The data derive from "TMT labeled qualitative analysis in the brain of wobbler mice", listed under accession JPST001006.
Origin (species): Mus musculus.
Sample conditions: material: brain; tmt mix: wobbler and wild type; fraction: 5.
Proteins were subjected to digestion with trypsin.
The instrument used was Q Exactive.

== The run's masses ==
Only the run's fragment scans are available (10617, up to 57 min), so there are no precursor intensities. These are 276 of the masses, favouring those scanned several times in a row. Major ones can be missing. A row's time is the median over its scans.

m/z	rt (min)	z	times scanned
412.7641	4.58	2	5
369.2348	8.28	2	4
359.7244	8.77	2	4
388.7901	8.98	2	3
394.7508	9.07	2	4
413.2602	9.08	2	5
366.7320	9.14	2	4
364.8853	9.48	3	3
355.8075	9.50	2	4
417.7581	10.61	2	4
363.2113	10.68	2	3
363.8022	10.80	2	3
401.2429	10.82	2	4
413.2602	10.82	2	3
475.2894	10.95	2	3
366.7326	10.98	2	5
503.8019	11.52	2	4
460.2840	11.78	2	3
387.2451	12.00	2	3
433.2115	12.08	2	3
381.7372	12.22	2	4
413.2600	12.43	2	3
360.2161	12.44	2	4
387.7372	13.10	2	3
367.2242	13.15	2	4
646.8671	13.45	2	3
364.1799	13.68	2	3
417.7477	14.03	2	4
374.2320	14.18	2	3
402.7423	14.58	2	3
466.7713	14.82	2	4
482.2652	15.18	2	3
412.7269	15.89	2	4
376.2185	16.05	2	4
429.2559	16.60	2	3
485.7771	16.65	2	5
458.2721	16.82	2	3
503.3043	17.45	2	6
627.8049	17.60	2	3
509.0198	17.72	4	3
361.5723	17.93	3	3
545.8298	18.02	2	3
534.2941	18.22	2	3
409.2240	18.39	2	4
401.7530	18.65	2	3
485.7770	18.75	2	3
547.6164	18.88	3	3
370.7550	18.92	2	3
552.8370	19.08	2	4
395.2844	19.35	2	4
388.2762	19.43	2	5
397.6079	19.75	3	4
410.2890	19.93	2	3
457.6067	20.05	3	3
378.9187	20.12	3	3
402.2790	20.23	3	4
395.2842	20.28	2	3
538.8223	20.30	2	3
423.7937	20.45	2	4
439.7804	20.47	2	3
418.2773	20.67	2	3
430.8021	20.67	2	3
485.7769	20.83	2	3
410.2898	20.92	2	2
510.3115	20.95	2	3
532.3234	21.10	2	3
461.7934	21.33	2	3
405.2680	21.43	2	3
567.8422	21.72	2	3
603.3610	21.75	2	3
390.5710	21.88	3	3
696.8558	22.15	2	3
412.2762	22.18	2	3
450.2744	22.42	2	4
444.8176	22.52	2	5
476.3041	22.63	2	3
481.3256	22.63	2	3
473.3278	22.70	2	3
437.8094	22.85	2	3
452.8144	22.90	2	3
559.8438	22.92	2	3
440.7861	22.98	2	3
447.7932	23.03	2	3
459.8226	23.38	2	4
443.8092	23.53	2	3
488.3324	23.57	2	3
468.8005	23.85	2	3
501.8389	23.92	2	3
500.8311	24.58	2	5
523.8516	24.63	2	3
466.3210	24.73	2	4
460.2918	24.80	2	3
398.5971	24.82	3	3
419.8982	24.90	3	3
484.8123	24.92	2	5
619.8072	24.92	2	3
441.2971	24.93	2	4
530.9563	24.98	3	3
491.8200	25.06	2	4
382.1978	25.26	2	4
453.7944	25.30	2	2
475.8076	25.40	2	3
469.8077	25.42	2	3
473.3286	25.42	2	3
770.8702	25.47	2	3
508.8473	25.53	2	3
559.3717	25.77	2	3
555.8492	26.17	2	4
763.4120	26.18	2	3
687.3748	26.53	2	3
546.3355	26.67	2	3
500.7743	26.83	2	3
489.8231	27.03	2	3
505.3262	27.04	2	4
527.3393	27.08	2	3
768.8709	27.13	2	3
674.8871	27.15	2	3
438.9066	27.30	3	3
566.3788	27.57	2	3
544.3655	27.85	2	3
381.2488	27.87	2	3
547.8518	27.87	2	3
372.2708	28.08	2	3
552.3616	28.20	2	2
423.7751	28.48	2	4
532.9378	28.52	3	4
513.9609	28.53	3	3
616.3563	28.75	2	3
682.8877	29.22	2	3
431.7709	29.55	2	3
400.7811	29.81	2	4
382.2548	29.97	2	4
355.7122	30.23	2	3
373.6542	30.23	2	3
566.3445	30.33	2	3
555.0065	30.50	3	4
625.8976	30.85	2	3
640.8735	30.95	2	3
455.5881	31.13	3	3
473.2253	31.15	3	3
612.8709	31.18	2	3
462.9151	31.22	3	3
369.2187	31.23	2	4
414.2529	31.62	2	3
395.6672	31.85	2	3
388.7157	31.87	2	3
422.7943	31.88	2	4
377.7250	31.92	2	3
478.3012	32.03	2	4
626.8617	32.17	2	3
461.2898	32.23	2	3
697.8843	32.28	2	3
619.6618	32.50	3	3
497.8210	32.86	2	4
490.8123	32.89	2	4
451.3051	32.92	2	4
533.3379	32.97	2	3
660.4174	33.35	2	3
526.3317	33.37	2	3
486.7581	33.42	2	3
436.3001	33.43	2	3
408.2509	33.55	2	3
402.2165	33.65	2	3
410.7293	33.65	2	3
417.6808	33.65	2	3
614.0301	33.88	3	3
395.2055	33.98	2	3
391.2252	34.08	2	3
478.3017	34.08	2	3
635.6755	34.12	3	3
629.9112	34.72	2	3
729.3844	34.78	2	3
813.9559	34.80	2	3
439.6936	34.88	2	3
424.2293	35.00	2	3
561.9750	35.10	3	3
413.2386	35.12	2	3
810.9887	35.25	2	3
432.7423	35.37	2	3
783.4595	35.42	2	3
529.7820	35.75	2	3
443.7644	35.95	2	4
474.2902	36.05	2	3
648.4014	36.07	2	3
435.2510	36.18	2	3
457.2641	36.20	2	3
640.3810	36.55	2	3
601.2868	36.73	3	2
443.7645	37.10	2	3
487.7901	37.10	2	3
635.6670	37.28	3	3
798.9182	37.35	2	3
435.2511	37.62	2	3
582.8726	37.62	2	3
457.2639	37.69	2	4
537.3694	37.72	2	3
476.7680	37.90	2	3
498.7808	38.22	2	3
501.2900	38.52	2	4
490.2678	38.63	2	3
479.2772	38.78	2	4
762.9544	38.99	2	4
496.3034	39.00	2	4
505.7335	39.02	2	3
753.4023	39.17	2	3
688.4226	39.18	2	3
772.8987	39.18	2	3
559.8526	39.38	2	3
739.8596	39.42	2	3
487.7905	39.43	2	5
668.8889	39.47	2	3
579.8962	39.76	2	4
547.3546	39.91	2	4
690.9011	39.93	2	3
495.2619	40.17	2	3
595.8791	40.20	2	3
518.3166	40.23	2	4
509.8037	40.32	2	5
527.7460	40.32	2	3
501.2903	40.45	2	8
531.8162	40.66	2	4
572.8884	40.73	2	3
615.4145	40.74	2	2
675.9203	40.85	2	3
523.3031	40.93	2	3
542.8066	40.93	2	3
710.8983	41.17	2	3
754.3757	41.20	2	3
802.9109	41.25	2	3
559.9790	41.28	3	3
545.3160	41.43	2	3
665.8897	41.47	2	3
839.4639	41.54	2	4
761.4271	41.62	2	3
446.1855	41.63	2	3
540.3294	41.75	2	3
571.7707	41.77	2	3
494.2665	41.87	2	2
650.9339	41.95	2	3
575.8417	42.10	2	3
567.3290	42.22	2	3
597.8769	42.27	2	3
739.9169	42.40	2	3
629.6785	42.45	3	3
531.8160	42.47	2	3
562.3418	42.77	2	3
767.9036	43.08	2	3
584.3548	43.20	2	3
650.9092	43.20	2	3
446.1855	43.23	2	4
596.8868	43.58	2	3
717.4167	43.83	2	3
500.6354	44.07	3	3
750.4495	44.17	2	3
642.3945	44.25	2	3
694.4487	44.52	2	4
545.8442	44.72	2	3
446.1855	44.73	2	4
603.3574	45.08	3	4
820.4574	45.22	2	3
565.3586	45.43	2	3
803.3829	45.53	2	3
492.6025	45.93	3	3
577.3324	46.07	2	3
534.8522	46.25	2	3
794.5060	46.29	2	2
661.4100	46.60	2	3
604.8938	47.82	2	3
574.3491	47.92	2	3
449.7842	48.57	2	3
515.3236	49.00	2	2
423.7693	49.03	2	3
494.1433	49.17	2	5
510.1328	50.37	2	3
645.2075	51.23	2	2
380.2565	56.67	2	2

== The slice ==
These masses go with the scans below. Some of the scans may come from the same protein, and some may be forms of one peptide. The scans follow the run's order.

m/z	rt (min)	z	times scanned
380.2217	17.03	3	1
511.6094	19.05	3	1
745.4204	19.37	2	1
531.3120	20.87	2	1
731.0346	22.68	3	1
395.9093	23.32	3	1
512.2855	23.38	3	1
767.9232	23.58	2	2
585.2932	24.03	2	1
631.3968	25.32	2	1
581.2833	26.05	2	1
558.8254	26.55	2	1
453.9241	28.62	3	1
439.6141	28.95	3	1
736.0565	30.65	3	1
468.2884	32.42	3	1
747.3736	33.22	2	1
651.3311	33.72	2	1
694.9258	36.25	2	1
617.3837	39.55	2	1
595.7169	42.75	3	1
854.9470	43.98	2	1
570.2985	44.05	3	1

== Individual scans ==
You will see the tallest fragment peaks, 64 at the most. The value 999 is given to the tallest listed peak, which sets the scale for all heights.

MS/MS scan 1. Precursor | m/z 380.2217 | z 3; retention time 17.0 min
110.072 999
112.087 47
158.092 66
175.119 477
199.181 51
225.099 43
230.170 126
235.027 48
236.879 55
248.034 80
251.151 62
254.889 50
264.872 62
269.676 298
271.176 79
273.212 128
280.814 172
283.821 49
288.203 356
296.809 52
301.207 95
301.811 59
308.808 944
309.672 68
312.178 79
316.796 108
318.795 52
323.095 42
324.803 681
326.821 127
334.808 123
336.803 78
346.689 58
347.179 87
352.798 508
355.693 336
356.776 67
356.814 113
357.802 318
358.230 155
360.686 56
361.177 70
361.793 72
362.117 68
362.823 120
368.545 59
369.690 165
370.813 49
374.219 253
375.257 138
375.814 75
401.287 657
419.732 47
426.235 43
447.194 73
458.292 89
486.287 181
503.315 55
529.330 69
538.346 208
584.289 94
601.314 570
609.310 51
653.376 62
What each peak is: 175.12 = y_1, 288.20 = y_2, 401.29 = y_3, 538.35 = y_4, 269.68 = y_4++, 653.38 = y_5, 419.73 = y_7++, 301.21 = b_1, 358.23 = b_2, 486.29 = b_3, 601.31 = b_4, 369.69 = b_5++, 426.24 = b_6++, 158.09 = y_1-NH3, 271.18 = y_2-NH3, 584.29 = b_4-NH3, 360.69 = b_5-H2O++, 361.18 = b_5-NH3++, 273.21 = a_1, 458.29 = a_3, 374.22 = precursor-H2O+++, 251.15 = internal-HL, 110.07 = H immonium, 112.09 = R-NH3 immonium, 230.17 = tag ion
Leading candidate: [+229.1629]-AGQDHLLR
ID confidence: confident, 99%
Lower-ranked matches: none found

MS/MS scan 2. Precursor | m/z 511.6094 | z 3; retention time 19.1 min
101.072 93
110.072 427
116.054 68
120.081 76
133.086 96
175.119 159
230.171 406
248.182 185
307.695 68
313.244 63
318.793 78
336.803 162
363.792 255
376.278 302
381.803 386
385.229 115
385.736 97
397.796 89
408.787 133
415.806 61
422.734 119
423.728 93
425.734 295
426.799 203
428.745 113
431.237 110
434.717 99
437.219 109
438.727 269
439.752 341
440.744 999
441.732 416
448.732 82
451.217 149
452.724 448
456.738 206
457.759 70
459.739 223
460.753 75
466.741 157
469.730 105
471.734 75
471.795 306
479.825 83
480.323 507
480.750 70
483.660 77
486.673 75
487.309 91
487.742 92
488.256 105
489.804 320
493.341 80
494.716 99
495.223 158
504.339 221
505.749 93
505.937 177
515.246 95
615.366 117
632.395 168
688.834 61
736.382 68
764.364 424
What each peak is: 376.28 = y_1, 504.34 = y_2, 632.40 = y_3, 385.23 = y_4++, 488.26 = b_2, 764.36 = b_4, 451.22 = b_5++, 515.25 = b_6++, 487.31 = y_2-NH3, 615.37 = y_3-NH3, 440.74 = y_5-H2O++, 505.94 = precursor-NH3+++, 101.07 = Q immonium, 110.07 = H immonium, 120.08 = F immonium, 230.17 = tag ion
Leading candidate: [+229.1629]-EEFEHQQK[+229.1629]
ID confidence: likely, 65%
Lower-ranked matches: anything else (unlikely, 35%)

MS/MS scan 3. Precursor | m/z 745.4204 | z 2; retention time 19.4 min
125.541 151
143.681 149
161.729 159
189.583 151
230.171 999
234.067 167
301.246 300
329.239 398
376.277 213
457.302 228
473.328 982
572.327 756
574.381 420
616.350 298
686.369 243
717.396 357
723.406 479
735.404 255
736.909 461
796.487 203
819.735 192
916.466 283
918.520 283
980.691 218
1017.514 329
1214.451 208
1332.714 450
What each peak is: 376.28 = y_1, 473.33 = y_2, 574.38 = y_3, 918.52 = y_6, 329.24 = b_1, 457.30 = b_2, 572.33 = b_3, 686.37 = b_4, 916.47 = b_6, 1017.51 = b_7, 301.25 = a_1, 736.91 = precursor-NH3++, 230.17 = tag ion
Leading candidate: [+229.1629]-VQDNTETPK[+229.1629]
ID confidence: confident, 99%
Lower-ranked matches: none found

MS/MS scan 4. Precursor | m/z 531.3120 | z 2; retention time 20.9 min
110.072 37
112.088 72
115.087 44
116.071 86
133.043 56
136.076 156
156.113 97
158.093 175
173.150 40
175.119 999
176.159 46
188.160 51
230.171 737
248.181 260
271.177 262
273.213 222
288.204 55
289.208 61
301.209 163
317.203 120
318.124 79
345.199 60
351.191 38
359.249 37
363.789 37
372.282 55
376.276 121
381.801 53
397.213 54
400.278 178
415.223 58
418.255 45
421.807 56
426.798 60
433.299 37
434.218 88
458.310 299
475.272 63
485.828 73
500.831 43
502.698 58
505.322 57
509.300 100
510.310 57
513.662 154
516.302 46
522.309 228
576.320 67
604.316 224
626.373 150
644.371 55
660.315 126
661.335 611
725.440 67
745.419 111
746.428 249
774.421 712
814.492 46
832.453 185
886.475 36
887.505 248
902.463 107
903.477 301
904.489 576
What each peak is: 175.12 = y_1, 288.20 = y_2, 458.31 = y_4, 644.37 = y_6, 745.42 = y_7, 317.20 = b_1, 418.26 = b_2, 475.27 = b_3, 604.32 = b_4, 661.34 = b_5, 774.42 = b_6, 887.51 = b_7, 158.09 = y_1-NH3, 271.18 = y_2-NH3, 289.21 = a_1, 576.32 = a_4, 746.43 = a_6, 522.31 = precursor-H2O++, 112.09 = R-NH3 immonium, 230.17 = tag ion
Leading candidate: [+229.1629]-STGEGIIR
ID confidence: confident, 99%
Lower-ranked matches: none found

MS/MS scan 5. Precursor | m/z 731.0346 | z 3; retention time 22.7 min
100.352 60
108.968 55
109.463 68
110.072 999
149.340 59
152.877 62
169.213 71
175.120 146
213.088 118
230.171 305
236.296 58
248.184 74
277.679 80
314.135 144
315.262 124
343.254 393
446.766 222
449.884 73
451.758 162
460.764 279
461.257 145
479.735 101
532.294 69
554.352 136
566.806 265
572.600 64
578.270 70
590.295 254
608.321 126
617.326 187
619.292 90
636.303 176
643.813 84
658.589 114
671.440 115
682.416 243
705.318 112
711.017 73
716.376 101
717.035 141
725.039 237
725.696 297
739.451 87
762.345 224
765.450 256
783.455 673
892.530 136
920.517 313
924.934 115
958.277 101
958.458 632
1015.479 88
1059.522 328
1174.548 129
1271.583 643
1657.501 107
What each peak is: 175.12 = y_1, 590.30 = y_5, 705.32 = y_6, 762.35 = y_7, 958.46 = y_9, 479.74 = y_9++, 1059.52 = y_10, 1174.55 = y_11, 1271.58 = y_12, 636.30 = y_12++, 924.93 = y_17++, 343.25 = b_1, 554.35 = b_3, 682.42 = b_4, 783.46 = b_5, 920.52 = b_6, 460.76 = b_6++, 566.81 = b_8++, 617.33 = b_9++, 765.45 = b_5-H2O, 451.76 = b_6-H2O++, 608.32 = b_9-H2O++, 315.26 = a_1, 725.04 = precursor-H2O+++, 213.09 = internal-PD, 314.14 = internal-PDT, 578.27 = internal-PNQTH, 110.07 = H immonium, 230.17 = tag ion
Leading candidate: [+229.1629]-LPNQTHPDTPVGDESQAR
ID confidence: confident, 99%
Lower-ranked matches: none found

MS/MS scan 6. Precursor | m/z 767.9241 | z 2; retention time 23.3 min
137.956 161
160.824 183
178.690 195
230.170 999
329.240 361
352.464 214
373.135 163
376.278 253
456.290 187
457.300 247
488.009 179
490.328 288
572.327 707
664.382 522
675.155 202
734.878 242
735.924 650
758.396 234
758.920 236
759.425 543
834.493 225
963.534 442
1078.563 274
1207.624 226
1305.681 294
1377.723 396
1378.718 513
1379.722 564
What each peak is: 376.28 = y_1, 664.38 = y_5, 834.49 = y_7, 963.53 = y_8, 1078.56 = y_9, 329.24 = b_1, 457.30 = b_2, 572.33 = b_3, 758.40 = b_5, 758.92 = precursor-H2O++, 759.43 = precursor-NH3++, 373.14 = internal-QDE, 230.17 = tag ion
Leading candidate: [+229.1629]-VQDEGISSGGK[+229.1629]
ID confidence: confident, 99%
Lower-ranked matches: none found

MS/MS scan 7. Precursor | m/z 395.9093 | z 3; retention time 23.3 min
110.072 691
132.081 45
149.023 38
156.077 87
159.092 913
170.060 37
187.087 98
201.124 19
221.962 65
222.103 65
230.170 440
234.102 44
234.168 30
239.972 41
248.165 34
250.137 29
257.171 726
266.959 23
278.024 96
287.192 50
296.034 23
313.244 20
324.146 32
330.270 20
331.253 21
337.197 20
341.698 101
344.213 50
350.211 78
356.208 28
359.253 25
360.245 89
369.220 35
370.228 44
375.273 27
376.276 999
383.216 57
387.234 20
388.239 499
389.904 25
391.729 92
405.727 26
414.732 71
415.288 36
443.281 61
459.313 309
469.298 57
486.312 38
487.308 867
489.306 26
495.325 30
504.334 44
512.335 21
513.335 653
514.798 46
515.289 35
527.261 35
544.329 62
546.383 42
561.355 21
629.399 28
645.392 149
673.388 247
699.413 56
What each peak is: 376.28 = y_1, 513.34 = y_2, 257.17 = y_2++, 287.19 = b_1, 544.33 = b_4, 359.25 = y_1-NH3, 495.33 = y_2-H2O, 389.90 = precursor-NH3+++, 110.07 = H immonium, 230.17 = tag ion
Leading candidate: [+229.1629]-GVSAQHK[+229.1629] as its M+1 isotope
ID confidence: probable, 90%
Lower-ranked matches: none found

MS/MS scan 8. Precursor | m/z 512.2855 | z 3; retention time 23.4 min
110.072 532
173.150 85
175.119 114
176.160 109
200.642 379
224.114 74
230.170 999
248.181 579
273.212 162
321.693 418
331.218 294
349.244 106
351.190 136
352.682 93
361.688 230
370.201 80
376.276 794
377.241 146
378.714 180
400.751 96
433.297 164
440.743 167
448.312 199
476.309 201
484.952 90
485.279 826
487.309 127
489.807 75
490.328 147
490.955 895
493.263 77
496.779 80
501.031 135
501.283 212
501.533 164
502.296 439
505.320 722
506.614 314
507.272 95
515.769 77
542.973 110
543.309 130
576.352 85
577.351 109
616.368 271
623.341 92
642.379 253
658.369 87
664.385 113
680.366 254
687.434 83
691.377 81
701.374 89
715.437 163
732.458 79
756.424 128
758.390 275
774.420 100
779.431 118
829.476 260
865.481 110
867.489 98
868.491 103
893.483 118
The same neutral mass as scan 6, at another charge and at about the same time. Shared peaks include scan 6's b_5, y_1 and y_5.
What each peak is: 376.28 = y_1, 433.30 = y_2, 577.35 = y_4, 664.39 = y_5, 701.37 = b_4, 758.39 = b_5, 506.61 = precursor-NH3+++, 230.17 = tag ion
Leading candidate: [+229.1629]-VQDEGISSGGK[+229.1629]
ID confidence: probable, 90%
Lower-ranked matches: none found

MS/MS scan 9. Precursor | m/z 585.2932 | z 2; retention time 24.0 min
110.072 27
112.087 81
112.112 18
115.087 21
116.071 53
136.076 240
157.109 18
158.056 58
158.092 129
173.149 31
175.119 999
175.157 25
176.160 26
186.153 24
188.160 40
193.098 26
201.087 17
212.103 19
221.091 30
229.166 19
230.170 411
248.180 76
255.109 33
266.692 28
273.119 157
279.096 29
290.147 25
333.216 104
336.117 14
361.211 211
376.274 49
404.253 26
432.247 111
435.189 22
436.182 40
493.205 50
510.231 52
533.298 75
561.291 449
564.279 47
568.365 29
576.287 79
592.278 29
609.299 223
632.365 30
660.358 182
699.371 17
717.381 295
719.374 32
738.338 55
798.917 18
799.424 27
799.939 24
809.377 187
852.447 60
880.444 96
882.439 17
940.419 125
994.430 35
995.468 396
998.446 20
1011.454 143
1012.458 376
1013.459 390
What each peak is: 175.12 = y_1, 290.15 = y_2, 510.23 = y_4, 609.30 = y_5, 738.34 = y_6, 809.38 = y_7, 361.21 = b_1, 432.25 = b_2, 561.29 = b_3, 660.36 = b_4, 717.38 = b_5, 880.44 = b_6, 995.47 = b_7, 157.11 = y_1-H2O, 158.09 = y_1-NH3, 273.12 = y_2-NH3, 436.18 = y_3-NH3, 493.21 = y_4-NH3, 592.28 = y_5-NH3, 699.37 = b_5-H2O, 333.22 = a_1, 404.25 = a_2, 533.30 = a_3, 632.37 = a_4, 852.45 = a_6, 576.29 = precursor-H2O++, 193.10 = internal-GY-CO, 201.09 = internal-AE, 221.09 = internal-GY, 279.10 = internal-YD, 336.12 = internal-GYD, 435.19 = internal-VGYD, 112.09 = R-NH3 immonium, 136.08 = Y immonium, 230.17 = tag ion
Leading candidate: [+229.1629]-MAEVGYDR
ID confidence: confident, 99%
Lower-ranked matches: none found

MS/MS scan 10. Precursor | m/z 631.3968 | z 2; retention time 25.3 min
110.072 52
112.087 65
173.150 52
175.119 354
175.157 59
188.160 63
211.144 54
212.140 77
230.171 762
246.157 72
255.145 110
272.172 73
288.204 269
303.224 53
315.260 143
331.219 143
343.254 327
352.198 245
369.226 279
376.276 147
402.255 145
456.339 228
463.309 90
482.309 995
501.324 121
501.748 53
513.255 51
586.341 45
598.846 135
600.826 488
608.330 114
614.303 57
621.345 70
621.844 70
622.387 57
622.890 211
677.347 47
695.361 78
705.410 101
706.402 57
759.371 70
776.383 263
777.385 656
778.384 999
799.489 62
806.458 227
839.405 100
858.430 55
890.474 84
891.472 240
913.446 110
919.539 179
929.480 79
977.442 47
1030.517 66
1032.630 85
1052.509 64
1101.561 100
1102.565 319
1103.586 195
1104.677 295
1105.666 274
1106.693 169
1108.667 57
What each peak is: 376.28 = y_1, 463.31 = y_2, 705.41 = y_4, 806.46 = y_5, 919.54 = y_6, 343.25 = b_1, 456.34 = b_2, 799.49 = b_5, 315.26 = a_1, 622.39 = precursor-H2O++, 622.89 = precursor-NH3++, 230.17 = tag ion
Leading candidate: [+229.1629]-LITNQSK[+229.1629]
ID confidence: confident, 98%
Lower-ranked matches: none found

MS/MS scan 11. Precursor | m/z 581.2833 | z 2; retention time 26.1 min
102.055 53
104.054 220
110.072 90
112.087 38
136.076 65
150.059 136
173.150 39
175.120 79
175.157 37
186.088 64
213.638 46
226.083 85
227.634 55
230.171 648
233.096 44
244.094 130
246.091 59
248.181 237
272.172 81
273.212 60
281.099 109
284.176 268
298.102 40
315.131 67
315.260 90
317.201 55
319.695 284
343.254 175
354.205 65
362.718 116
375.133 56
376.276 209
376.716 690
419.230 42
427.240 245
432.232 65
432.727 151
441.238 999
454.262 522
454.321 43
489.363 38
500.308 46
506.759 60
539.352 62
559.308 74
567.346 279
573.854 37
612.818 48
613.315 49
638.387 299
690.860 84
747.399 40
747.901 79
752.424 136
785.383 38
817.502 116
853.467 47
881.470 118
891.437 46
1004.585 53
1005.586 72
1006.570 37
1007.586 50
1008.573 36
What each peak is: 150.06 = y_1, 281.10 = y_2, 317.20 = b_1, 454.26 = b_2, 567.35 = b_3, 638.39 = b_4, 319.70 = b_4++, 752.42 = b_5, 376.72 = b_5++, 881.47 = b_6, 441.24 = b_6++, 506.76 = b_7++, 432.23 = b_6-H2O++, 432.73 = b_6-NH3++, 539.35 = a_3, 186.09 = internal-AN, 226.08 = internal-NE-H2O, 244.09 = internal-NE, 315.13 = internal-ANE, 375.13 = internal-NEM, 102.06 = E immonium, 104.05 = M immonium, 110.07 = H immonium, 230.17 = tag ion
Leading candidate: [+229.1629]-SHLANEMM
ID confidence: confident, 99%
Lower-ranked matches: none found

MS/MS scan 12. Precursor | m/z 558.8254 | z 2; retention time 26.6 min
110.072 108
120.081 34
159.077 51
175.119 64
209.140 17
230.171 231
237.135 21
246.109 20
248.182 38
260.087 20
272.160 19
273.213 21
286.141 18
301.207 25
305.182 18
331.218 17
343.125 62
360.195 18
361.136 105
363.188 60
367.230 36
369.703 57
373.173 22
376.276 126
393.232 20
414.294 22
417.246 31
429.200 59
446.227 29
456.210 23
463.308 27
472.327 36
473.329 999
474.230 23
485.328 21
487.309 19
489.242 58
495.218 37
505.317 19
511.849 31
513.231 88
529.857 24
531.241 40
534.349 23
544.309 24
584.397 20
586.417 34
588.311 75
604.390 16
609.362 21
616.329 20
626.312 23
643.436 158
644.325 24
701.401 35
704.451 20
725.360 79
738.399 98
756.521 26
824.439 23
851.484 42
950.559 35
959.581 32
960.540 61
What each peak is: 376.28 = y_1, 473.33 = y_2, 586.42 = y_3, 643.44 = y_4, 756.52 = y_5, 159.08 = b_2, 246.11 = b_3, 361.14 = b_4, 531.24 = b_6, 644.33 = b_7, 343.13 = b_4-H2O, 456.21 = b_5-H2O, 513.23 = b_6-H2O, 626.31 = b_7-H2O, 616.33 = a_7, 260.09 = internal-GSD, 286.14 = internal-DLG, 373.17 = internal-GSDL, 230.17 = tag ion
Leading candidate: TGSDLGIPK[+229.1629]
ID confidence: confident, 99%
Lower-ranked matches: none found

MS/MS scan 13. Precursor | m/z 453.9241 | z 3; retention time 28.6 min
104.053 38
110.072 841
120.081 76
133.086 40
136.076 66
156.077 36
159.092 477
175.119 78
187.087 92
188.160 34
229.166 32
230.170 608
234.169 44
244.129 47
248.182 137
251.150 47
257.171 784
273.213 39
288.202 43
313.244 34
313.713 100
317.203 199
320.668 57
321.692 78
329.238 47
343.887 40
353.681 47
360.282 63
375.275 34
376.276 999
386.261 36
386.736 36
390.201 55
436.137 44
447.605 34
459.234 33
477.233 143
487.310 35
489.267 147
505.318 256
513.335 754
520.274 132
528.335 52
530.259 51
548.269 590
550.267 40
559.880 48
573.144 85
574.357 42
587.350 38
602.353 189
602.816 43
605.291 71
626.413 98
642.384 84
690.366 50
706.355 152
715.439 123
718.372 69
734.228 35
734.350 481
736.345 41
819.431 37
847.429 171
What each peak is: 376.28 = y_1, 513.34 = y_2, 257.17 = y_2++, 626.41 = y_3, 313.71 = y_3++, 390.20 = b_1, 477.23 = b_2, 548.27 = b_3, 734.35 = b_4, 847.43 = b_5, 530.26 = b_3-H2O, 520.27 = a_3, 706.36 = a_4, 251.15 = internal-LH, 110.07 = H immonium, 159.09 = W immonium, 230.17 = tag ion
Leading candidate: [+229.1629]-C[+57.0215]SAWLHK[+229.1629]
ID confidence: probable, 95%
Lower-ranked matches: none found

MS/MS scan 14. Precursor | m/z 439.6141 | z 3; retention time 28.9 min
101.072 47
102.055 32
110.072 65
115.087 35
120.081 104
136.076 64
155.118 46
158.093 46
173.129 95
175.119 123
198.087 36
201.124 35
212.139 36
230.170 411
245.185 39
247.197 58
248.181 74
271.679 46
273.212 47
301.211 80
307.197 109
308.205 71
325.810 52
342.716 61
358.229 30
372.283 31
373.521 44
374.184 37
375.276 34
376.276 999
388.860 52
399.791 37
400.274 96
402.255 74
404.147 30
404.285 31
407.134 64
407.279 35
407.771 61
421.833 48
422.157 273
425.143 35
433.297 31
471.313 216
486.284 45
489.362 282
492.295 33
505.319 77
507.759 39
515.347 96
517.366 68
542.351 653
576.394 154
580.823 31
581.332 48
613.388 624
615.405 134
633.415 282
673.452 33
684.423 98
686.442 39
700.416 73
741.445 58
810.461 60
What each peak is: 376.28 = y_1, 489.36 = y_2, 245.19 = y_2++, 576.39 = y_3, 633.42 = y_4, 301.21 = b_1, 400.27 = b_2, 471.31 = b_3, 542.35 = b_4, 613.39 = b_5, 684.42 = b_6, 741.45 = b_7, 615.41 = y_4-H2O, 308.21 = y_4-H2O++, 686.44 = y_5-H2O, 810.46 = b_8-H2O, 273.21 = a_1, 372.28 = a_2, 173.13 = internal-SL-CO, 201.12 = internal-SL, 230.17 = tag ion
Leading candidate: [+229.1629]-AVAAAAGSLK[+229.1629]
ID confidence: confident, 99%
Lower-ranked matches: none found

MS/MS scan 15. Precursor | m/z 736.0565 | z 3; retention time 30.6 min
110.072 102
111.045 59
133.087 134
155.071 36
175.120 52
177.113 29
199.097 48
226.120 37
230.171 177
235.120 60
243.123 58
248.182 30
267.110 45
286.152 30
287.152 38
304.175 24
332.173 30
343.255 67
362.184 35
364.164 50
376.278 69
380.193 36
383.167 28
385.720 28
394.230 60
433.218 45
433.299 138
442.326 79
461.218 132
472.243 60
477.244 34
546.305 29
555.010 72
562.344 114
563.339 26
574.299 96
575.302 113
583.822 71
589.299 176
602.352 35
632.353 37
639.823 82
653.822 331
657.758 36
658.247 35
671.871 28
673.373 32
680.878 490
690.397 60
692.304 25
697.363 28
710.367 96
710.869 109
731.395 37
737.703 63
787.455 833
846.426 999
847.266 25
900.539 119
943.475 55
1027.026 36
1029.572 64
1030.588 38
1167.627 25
What each peak is: 376.28 = y_1, 433.30 = y_2, 562.34 = y_3, 690.40 = y_4, 787.46 = y_5, 394.23 = y_5++, 900.54 = y_6, 1029.57 = y_7, 583.82 = y_8++, 632.35 = y_9++, 680.88 = y_10++, 343.26 = b_1, 442.33 = b_2, 602.35 = b_3, 731.40 = b_4, 846.43 = b_5, 943.48 = b_6, 589.30 = b_8++, 653.82 = b_9++, 710.37 = b_10++, 673.37 = y_4-NH3, 385.72 = y_5-NH3++, 575.30 = y_8-NH3++, 671.87 = y_10-H2O++, 226.12 = internal-PQ, 235.12 = internal-PH, 267.11 = internal-HE, 332.17 = internal-PPH, 362.18 = internal-HEL-H2O, 364.16 = internal-PHE, 380.19 = internal-HEL, 461.22 = internal-PPHE, 477.24 = internal-PHEL, 574.30 = internal-PPHEL, 110.07 = H immonium, 230.17 = tag ion, 710.87 = b_10++ M+1
Leading candidate: [+229.1629]-LVC[+57.0215]EDPPHELPQEGK[+229.1629]
ID confidence: confident, 99%
Lower-ranked matches: none found

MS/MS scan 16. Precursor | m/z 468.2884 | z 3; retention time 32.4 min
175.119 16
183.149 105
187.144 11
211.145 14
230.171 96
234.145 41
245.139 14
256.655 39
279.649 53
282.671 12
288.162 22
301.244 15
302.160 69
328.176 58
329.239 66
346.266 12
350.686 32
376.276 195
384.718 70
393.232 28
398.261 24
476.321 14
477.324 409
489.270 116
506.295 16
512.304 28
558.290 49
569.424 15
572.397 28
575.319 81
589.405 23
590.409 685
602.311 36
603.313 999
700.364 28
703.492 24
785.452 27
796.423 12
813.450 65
What each peak is: 376.28 = y_1, 477.32 = y_2, 590.41 = y_3, 703.49 = y_4, 329.24 = b_1, 489.27 = b_2, 603.31 = b_3, 700.36 = b_4, 813.45 = b_5, 572.40 = y_3-H2O, 796.42 = b_5-NH3, 301.24 = a_1, 575.32 = a_3, 785.45 = a_5, 183.15 = internal-PI-CO, 211.15 = internal-PI, 230.17 = tag ion
Leading candidate: [+229.1629]-VC[+57.0215]NPIITK[+229.1629]
ID confidence: confident, 99%
Lower-ranked matches: none found

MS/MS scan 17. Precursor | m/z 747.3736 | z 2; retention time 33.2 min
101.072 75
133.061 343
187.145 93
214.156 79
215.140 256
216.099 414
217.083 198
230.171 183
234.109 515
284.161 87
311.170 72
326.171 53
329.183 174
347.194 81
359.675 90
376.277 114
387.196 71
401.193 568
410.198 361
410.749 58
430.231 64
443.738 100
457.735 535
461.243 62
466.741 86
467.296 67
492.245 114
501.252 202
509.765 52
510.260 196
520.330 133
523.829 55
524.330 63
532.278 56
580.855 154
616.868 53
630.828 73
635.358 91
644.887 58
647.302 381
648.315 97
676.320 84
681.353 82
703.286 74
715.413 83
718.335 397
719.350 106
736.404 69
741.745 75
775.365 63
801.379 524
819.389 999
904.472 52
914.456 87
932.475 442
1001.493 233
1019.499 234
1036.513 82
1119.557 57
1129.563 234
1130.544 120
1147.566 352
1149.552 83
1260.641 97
What each peak is: 133.06 = y_1, 234.11 = y_2, 347.19 = y_3, 461.24 = b_2, 532.28 = b_3, 647.30 = b_4, 718.34 = b_5, 819.39 = b_6, 932.48 = b_7, 1019.50 = b_8, 1147.57 = b_9, 1260.64 = b_10, 216.10 = y_2-H2O, 217.08 = y_2-NH3, 329.18 = y_3-H2O, 801.38 = b_6-H2O, 914.46 = b_7-H2O, 1001.49 = b_8-H2O, 1129.56 = b_9-H2O, 1130.54 = b_9-NH3, 187.15 = internal-TL-CO, 215.14 = internal-TL, 430.23 = internal-TLSQ, 101.07 = Q immonium, 230.17 = tag ion
Leading candidate: [+229.1629]-AC[+57.0215]ADATLSQITN
ID confidence: confident, 99%
Lower-ranked matches: none found

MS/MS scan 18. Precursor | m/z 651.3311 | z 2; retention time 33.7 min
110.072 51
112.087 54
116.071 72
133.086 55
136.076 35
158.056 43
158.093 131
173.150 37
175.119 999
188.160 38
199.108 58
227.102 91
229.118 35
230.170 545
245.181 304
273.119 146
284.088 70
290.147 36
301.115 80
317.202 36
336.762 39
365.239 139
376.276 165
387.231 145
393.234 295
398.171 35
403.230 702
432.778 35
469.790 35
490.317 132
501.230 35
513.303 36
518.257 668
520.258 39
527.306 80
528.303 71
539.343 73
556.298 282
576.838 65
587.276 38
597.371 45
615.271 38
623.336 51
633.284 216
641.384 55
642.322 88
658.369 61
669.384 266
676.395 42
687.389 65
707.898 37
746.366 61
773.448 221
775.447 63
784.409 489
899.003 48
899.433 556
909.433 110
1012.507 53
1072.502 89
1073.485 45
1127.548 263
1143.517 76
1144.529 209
What each peak is: 175.12 = y_1, 290.15 = y_2, 403.23 = y_3, 518.26 = y_4, 633.28 = y_5, 746.37 = y_6, 909.43 = y_7, 393.23 = b_1, 556.30 = b_2, 669.38 = b_3, 784.41 = b_4, 899.43 = b_5, 1127.55 = b_7, 158.09 = y_1-NH3, 273.12 = y_2-NH3, 501.23 = y_4-NH3, 615.27 = y_5-H2O, 365.24 = a_1, 528.30 = a_2, 641.38 = a_3, 642.32 = precursor-H2O++, 229.12 = internal-LN[+0.9840], 112.09 = R-NH3 immonium, 136.08 = Y immonium, 230.17 = tag ion
Leading candidate: [+229.1629]-YYLN[+0.9840]DLDR
ID confidence: confident, 99%
Lower-ranked matches: none found

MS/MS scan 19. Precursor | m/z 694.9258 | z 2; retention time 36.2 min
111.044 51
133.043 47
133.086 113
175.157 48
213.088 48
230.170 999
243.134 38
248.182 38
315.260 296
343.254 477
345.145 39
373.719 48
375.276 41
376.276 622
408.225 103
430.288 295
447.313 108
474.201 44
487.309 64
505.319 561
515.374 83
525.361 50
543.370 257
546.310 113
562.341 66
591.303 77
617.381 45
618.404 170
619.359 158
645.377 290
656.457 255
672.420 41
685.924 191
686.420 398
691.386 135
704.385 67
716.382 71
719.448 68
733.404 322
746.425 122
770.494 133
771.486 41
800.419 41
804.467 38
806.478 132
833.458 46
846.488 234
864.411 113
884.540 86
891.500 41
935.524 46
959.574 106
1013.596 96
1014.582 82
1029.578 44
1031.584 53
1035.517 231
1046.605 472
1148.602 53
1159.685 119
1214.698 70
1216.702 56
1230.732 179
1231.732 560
What each peak is: 376.28 = y_1, 505.32 = y_2, 619.36 = y_3, 733.40 = y_4, 846.49 = y_5, 959.57 = y_6, 1046.61 = y_7, 343.25 = b_1, 430.29 = b_2, 543.37 = b_3, 656.46 = b_4, 770.49 = b_5, 884.54 = b_6, 487.31 = y_2-H2O, 716.38 = y_4-NH3, 1029.58 = y_7-NH3, 525.36 = b_3-H2O, 315.26 = a_1, 515.37 = a_3, 685.92 = precursor-H2O++, 686.42 = precursor-NH3++, 230.17 = tag ion
Leading candidate: [+229.1629]-ISLLNNEK[+229.1629]
ID confidence: confident, 99%
Lower-ranked matches: none found

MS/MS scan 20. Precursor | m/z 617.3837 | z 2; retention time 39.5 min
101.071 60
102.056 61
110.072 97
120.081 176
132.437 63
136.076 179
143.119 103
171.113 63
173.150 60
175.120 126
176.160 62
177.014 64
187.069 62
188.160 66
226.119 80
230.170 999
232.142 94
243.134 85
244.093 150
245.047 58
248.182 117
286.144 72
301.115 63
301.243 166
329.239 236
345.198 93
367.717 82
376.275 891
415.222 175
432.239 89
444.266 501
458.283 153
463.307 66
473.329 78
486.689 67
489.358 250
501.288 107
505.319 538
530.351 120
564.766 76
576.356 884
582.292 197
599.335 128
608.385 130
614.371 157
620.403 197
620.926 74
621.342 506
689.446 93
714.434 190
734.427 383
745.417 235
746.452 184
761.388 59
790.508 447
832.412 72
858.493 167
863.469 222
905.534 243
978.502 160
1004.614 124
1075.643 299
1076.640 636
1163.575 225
What each peak is: 376.28 = y_1, 489.36 = y_2, 620.40 = y_3, 790.51 = y_5, 905.53 = y_6, 329.24 = b_1, 444.27 = b_2, 501.29 = b_3, 614.37 = b_4, 745.42 = b_5, 858.49 = b_6, 301.24 = a_1, 608.39 = precursor-H2O++, 230.17 = tag ion
Leading candidate: [+229.1629]-VDGLMLK[+229.1629]
ID confidence: confident, 99%
Lower-ranked matches: none found
Probable co-eluting peptide: [+229.1629]-DLYLEDQGLAEK[+229.1629]/3 at m/z 618.01, with 458.28 = b_2, 505.32 = y_2, 576.36 = y_3, 621.34 = b_3, 734.43 = b_4, 863.47 = b_5, 978.50 = b_6, 1163.58 = b_8

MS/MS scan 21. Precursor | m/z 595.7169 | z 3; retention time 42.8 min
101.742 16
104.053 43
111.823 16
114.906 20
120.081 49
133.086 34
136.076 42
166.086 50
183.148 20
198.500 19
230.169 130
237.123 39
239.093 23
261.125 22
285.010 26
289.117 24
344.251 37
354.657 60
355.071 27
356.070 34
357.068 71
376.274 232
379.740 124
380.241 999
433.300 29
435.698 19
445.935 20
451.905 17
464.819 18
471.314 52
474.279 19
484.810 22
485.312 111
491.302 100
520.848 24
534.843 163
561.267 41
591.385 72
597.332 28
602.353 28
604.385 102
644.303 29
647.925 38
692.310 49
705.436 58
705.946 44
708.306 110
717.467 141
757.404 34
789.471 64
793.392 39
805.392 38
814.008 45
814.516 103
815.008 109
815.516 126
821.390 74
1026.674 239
What each peak is: 376.27 = y_1, 491.30 = y_2, 604.39 = y_3, 717.47 = y_4, 1026.67 = y_7, 380.24 = b_3++, 485.31 = b_5++, 534.84 = b_6++, 591.39 = b_7++, 647.93 = b_8++, 705.44 = b_9++, 474.28 = y_2-NH3, 230.17 = tag ion
Leading candidate: [+229.1629]-GK[+229.1629]DPLVLLDK[+229.1629]
ID confidence: confident, 99%
Lower-ranked matches: none found

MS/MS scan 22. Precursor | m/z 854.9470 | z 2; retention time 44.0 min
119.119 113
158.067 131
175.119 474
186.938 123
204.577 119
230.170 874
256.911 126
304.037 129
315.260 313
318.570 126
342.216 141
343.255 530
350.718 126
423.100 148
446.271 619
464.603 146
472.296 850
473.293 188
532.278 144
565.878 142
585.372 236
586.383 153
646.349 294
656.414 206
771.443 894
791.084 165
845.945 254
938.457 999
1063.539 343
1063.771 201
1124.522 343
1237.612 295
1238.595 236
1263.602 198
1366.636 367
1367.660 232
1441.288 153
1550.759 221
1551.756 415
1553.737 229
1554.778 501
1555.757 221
What each peak is: 175.12 = y_1, 446.27 = y_4, 646.35 = y_6, 938.46 = y_8, 1124.52 = y_10, 1237.61 = y_11, 1366.64 = y_12, 343.26 = b_1, 472.30 = b_2, 585.37 = b_3, 656.41 = b_4, 771.44 = b_5, 1063.54 = b_7, 342.22 = y_3-NH3, 315.26 = a_1, 845.95 = precursor-H2O++, 230.17 = tag ion
Leading candidate: [+229.1629]-LELADYEAESLAR
ID confidence: confident, 99%
Lower-ranked matches: none found

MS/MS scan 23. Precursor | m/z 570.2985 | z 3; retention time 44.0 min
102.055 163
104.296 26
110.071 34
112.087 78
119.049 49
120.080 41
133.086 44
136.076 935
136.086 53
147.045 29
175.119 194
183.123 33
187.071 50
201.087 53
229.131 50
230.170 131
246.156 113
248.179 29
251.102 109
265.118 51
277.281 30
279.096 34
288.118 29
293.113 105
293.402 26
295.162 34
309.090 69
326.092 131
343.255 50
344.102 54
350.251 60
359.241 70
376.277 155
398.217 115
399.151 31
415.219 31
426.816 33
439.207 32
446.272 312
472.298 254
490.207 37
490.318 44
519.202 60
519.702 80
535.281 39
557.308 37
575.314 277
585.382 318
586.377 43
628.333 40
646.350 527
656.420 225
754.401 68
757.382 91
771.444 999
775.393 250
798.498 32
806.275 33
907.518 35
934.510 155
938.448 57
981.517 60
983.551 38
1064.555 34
The same neutral mass as scan 22, at another charge and at about the same time. Shared peaks include that scan's b_1, b_2, b_3, b_4, b_5, y_1, y_4 and y_6.
What each peak is: 175.12 = y_1, 246.16 = y_2, 359.24 = y_3, 446.27 = y_4, 575.31 = y_5, 646.35 = y_6, 775.39 = y_7, 343.26 = b_1, 472.30 = b_2, 585.38 = b_3, 656.42 = b_4, 771.44 = b_5, 934.51 = b_6, 229.13 = y_2-NH3, 557.31 = y_5-H2O, 757.38 = y_7-H2O, 187.07 = internal-AD, 201.09 = internal-EA, 251.10 = internal-DY-CO, 265.12 = internal-YE-CO, 279.10 = internal-DY, 288.12 = internal-AES, 293.11 = internal-YE, 102.06 = E immonium, 112.09 = R-NH3 immonium, 136.08 = Y immonium, 230.17 = tag ion
Leading candidate: [+229.1629]-LELADYEAESLAR
ID confidence: confident, 99%
Lower-ranked matches: none found

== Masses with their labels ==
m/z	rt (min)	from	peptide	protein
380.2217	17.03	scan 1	[+229.1629]-AGQDHLLR	Uap1l1
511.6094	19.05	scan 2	[+229.1629]-EEFEHQQK[+229.1629] (uncertain)	Hspa8, if the peptide is right
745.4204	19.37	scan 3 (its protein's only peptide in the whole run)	[+229.1629]-VQDNTETPK[+229.1629]	Chm (rests on one peptide)
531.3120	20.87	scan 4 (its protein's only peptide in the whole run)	[+229.1629]-STGEGIIR	Clstn1 (rests on one peptide)
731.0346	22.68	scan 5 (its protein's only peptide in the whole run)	[+229.1629]-LPNQTHPDTPVGDESQAR	Sars2 (rests on one peptide)
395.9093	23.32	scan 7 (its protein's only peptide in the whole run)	[+229.1629]-GVSAQHK[+229.1629] as its M+1 isotope	Elfn1 (rests on one peptide)
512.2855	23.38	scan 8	[+229.1629]-VQDEGISSGGK[+229.1629]	Rtn3
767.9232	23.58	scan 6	[+229.1629]-VQDEGISSGGK[+229.1629]	Rtn3
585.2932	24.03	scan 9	[+229.1629]-MAEVGYDR	Pde2a
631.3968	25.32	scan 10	[+229.1629]-LITNQSK[+229.1629]	Bltp3b
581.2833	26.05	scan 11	[+229.1629]-SHLANEMM	Pde2a
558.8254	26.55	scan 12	TGSDLGIPK[+229.1629]	Rtn3
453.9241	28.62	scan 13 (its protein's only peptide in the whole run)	[+229.1629]-C[+57.0215]SAWLHK[+229.1629]	Agpat4 (rests on one peptide)
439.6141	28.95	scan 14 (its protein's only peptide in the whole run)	[+229.1629]-AVAAAAGSLK[+229.1629]	Elfn1 (rests on one peptide)
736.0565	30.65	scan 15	[+229.1629]-LVC[+57.0215]EDPPHELPQEGK[+229.1629]	Pde2a
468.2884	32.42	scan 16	[+229.1629]-VC[+57.0215]NPIITK[+229.1629]	Hspa8
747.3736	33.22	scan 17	[+229.1629]-AC[+57.0215]ADATLSQITN	Gnb1
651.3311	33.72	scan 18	[+229.1629]-YYLN[+0.9840]DLDR	Gnai3 (or a close relative)
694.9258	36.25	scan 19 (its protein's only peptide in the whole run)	[+229.1629]-ISLLNNEK[+229.1629]	Relch (rests on one peptide)
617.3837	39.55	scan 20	[+229.1629]-VDGLMLK[+229.1629]	Bltp3b
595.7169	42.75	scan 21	[+229.1629]-GK[+229.1629]DPLVLLDK[+229.1629]	Rtn3
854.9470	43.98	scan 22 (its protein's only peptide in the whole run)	[+229.1629]-LELADYEAESLAR	Rgs7 (rests on one peptide)
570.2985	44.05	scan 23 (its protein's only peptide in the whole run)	[+229.1629]-LELADYEAESLAR	Rgs7 (rests on one peptide)

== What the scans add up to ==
- Scans 6, 8, 12 and 21: 3 peptides of Reticulon-3 (Rtn3, Q9ES97). These scans cover residues 118-127, 697-707 and 732-740 of its 964 residues.
- Scans 7 and 14: 2 peptides of Protein ELFN1 (Elfn1, Q8C8T7). These scans cover residues 453-462 and 821-827 of its 828 residues.
- Scans 9, 11 and 15: 3 peptides of cGMP-dependent 3',5'-cyclic phosphodiesterase (Pde2a, Q922S4). These scans cover residues 90-104, 563-570 and 782-789 of its 939 residues.
- Scans 10 and 20: 2 peptides of Bridge-like lipid transfer protein family member 3B (Bltp3b, A2RSJ4). These scans cover residues 209-215 and 575-581 of its 1457 residues.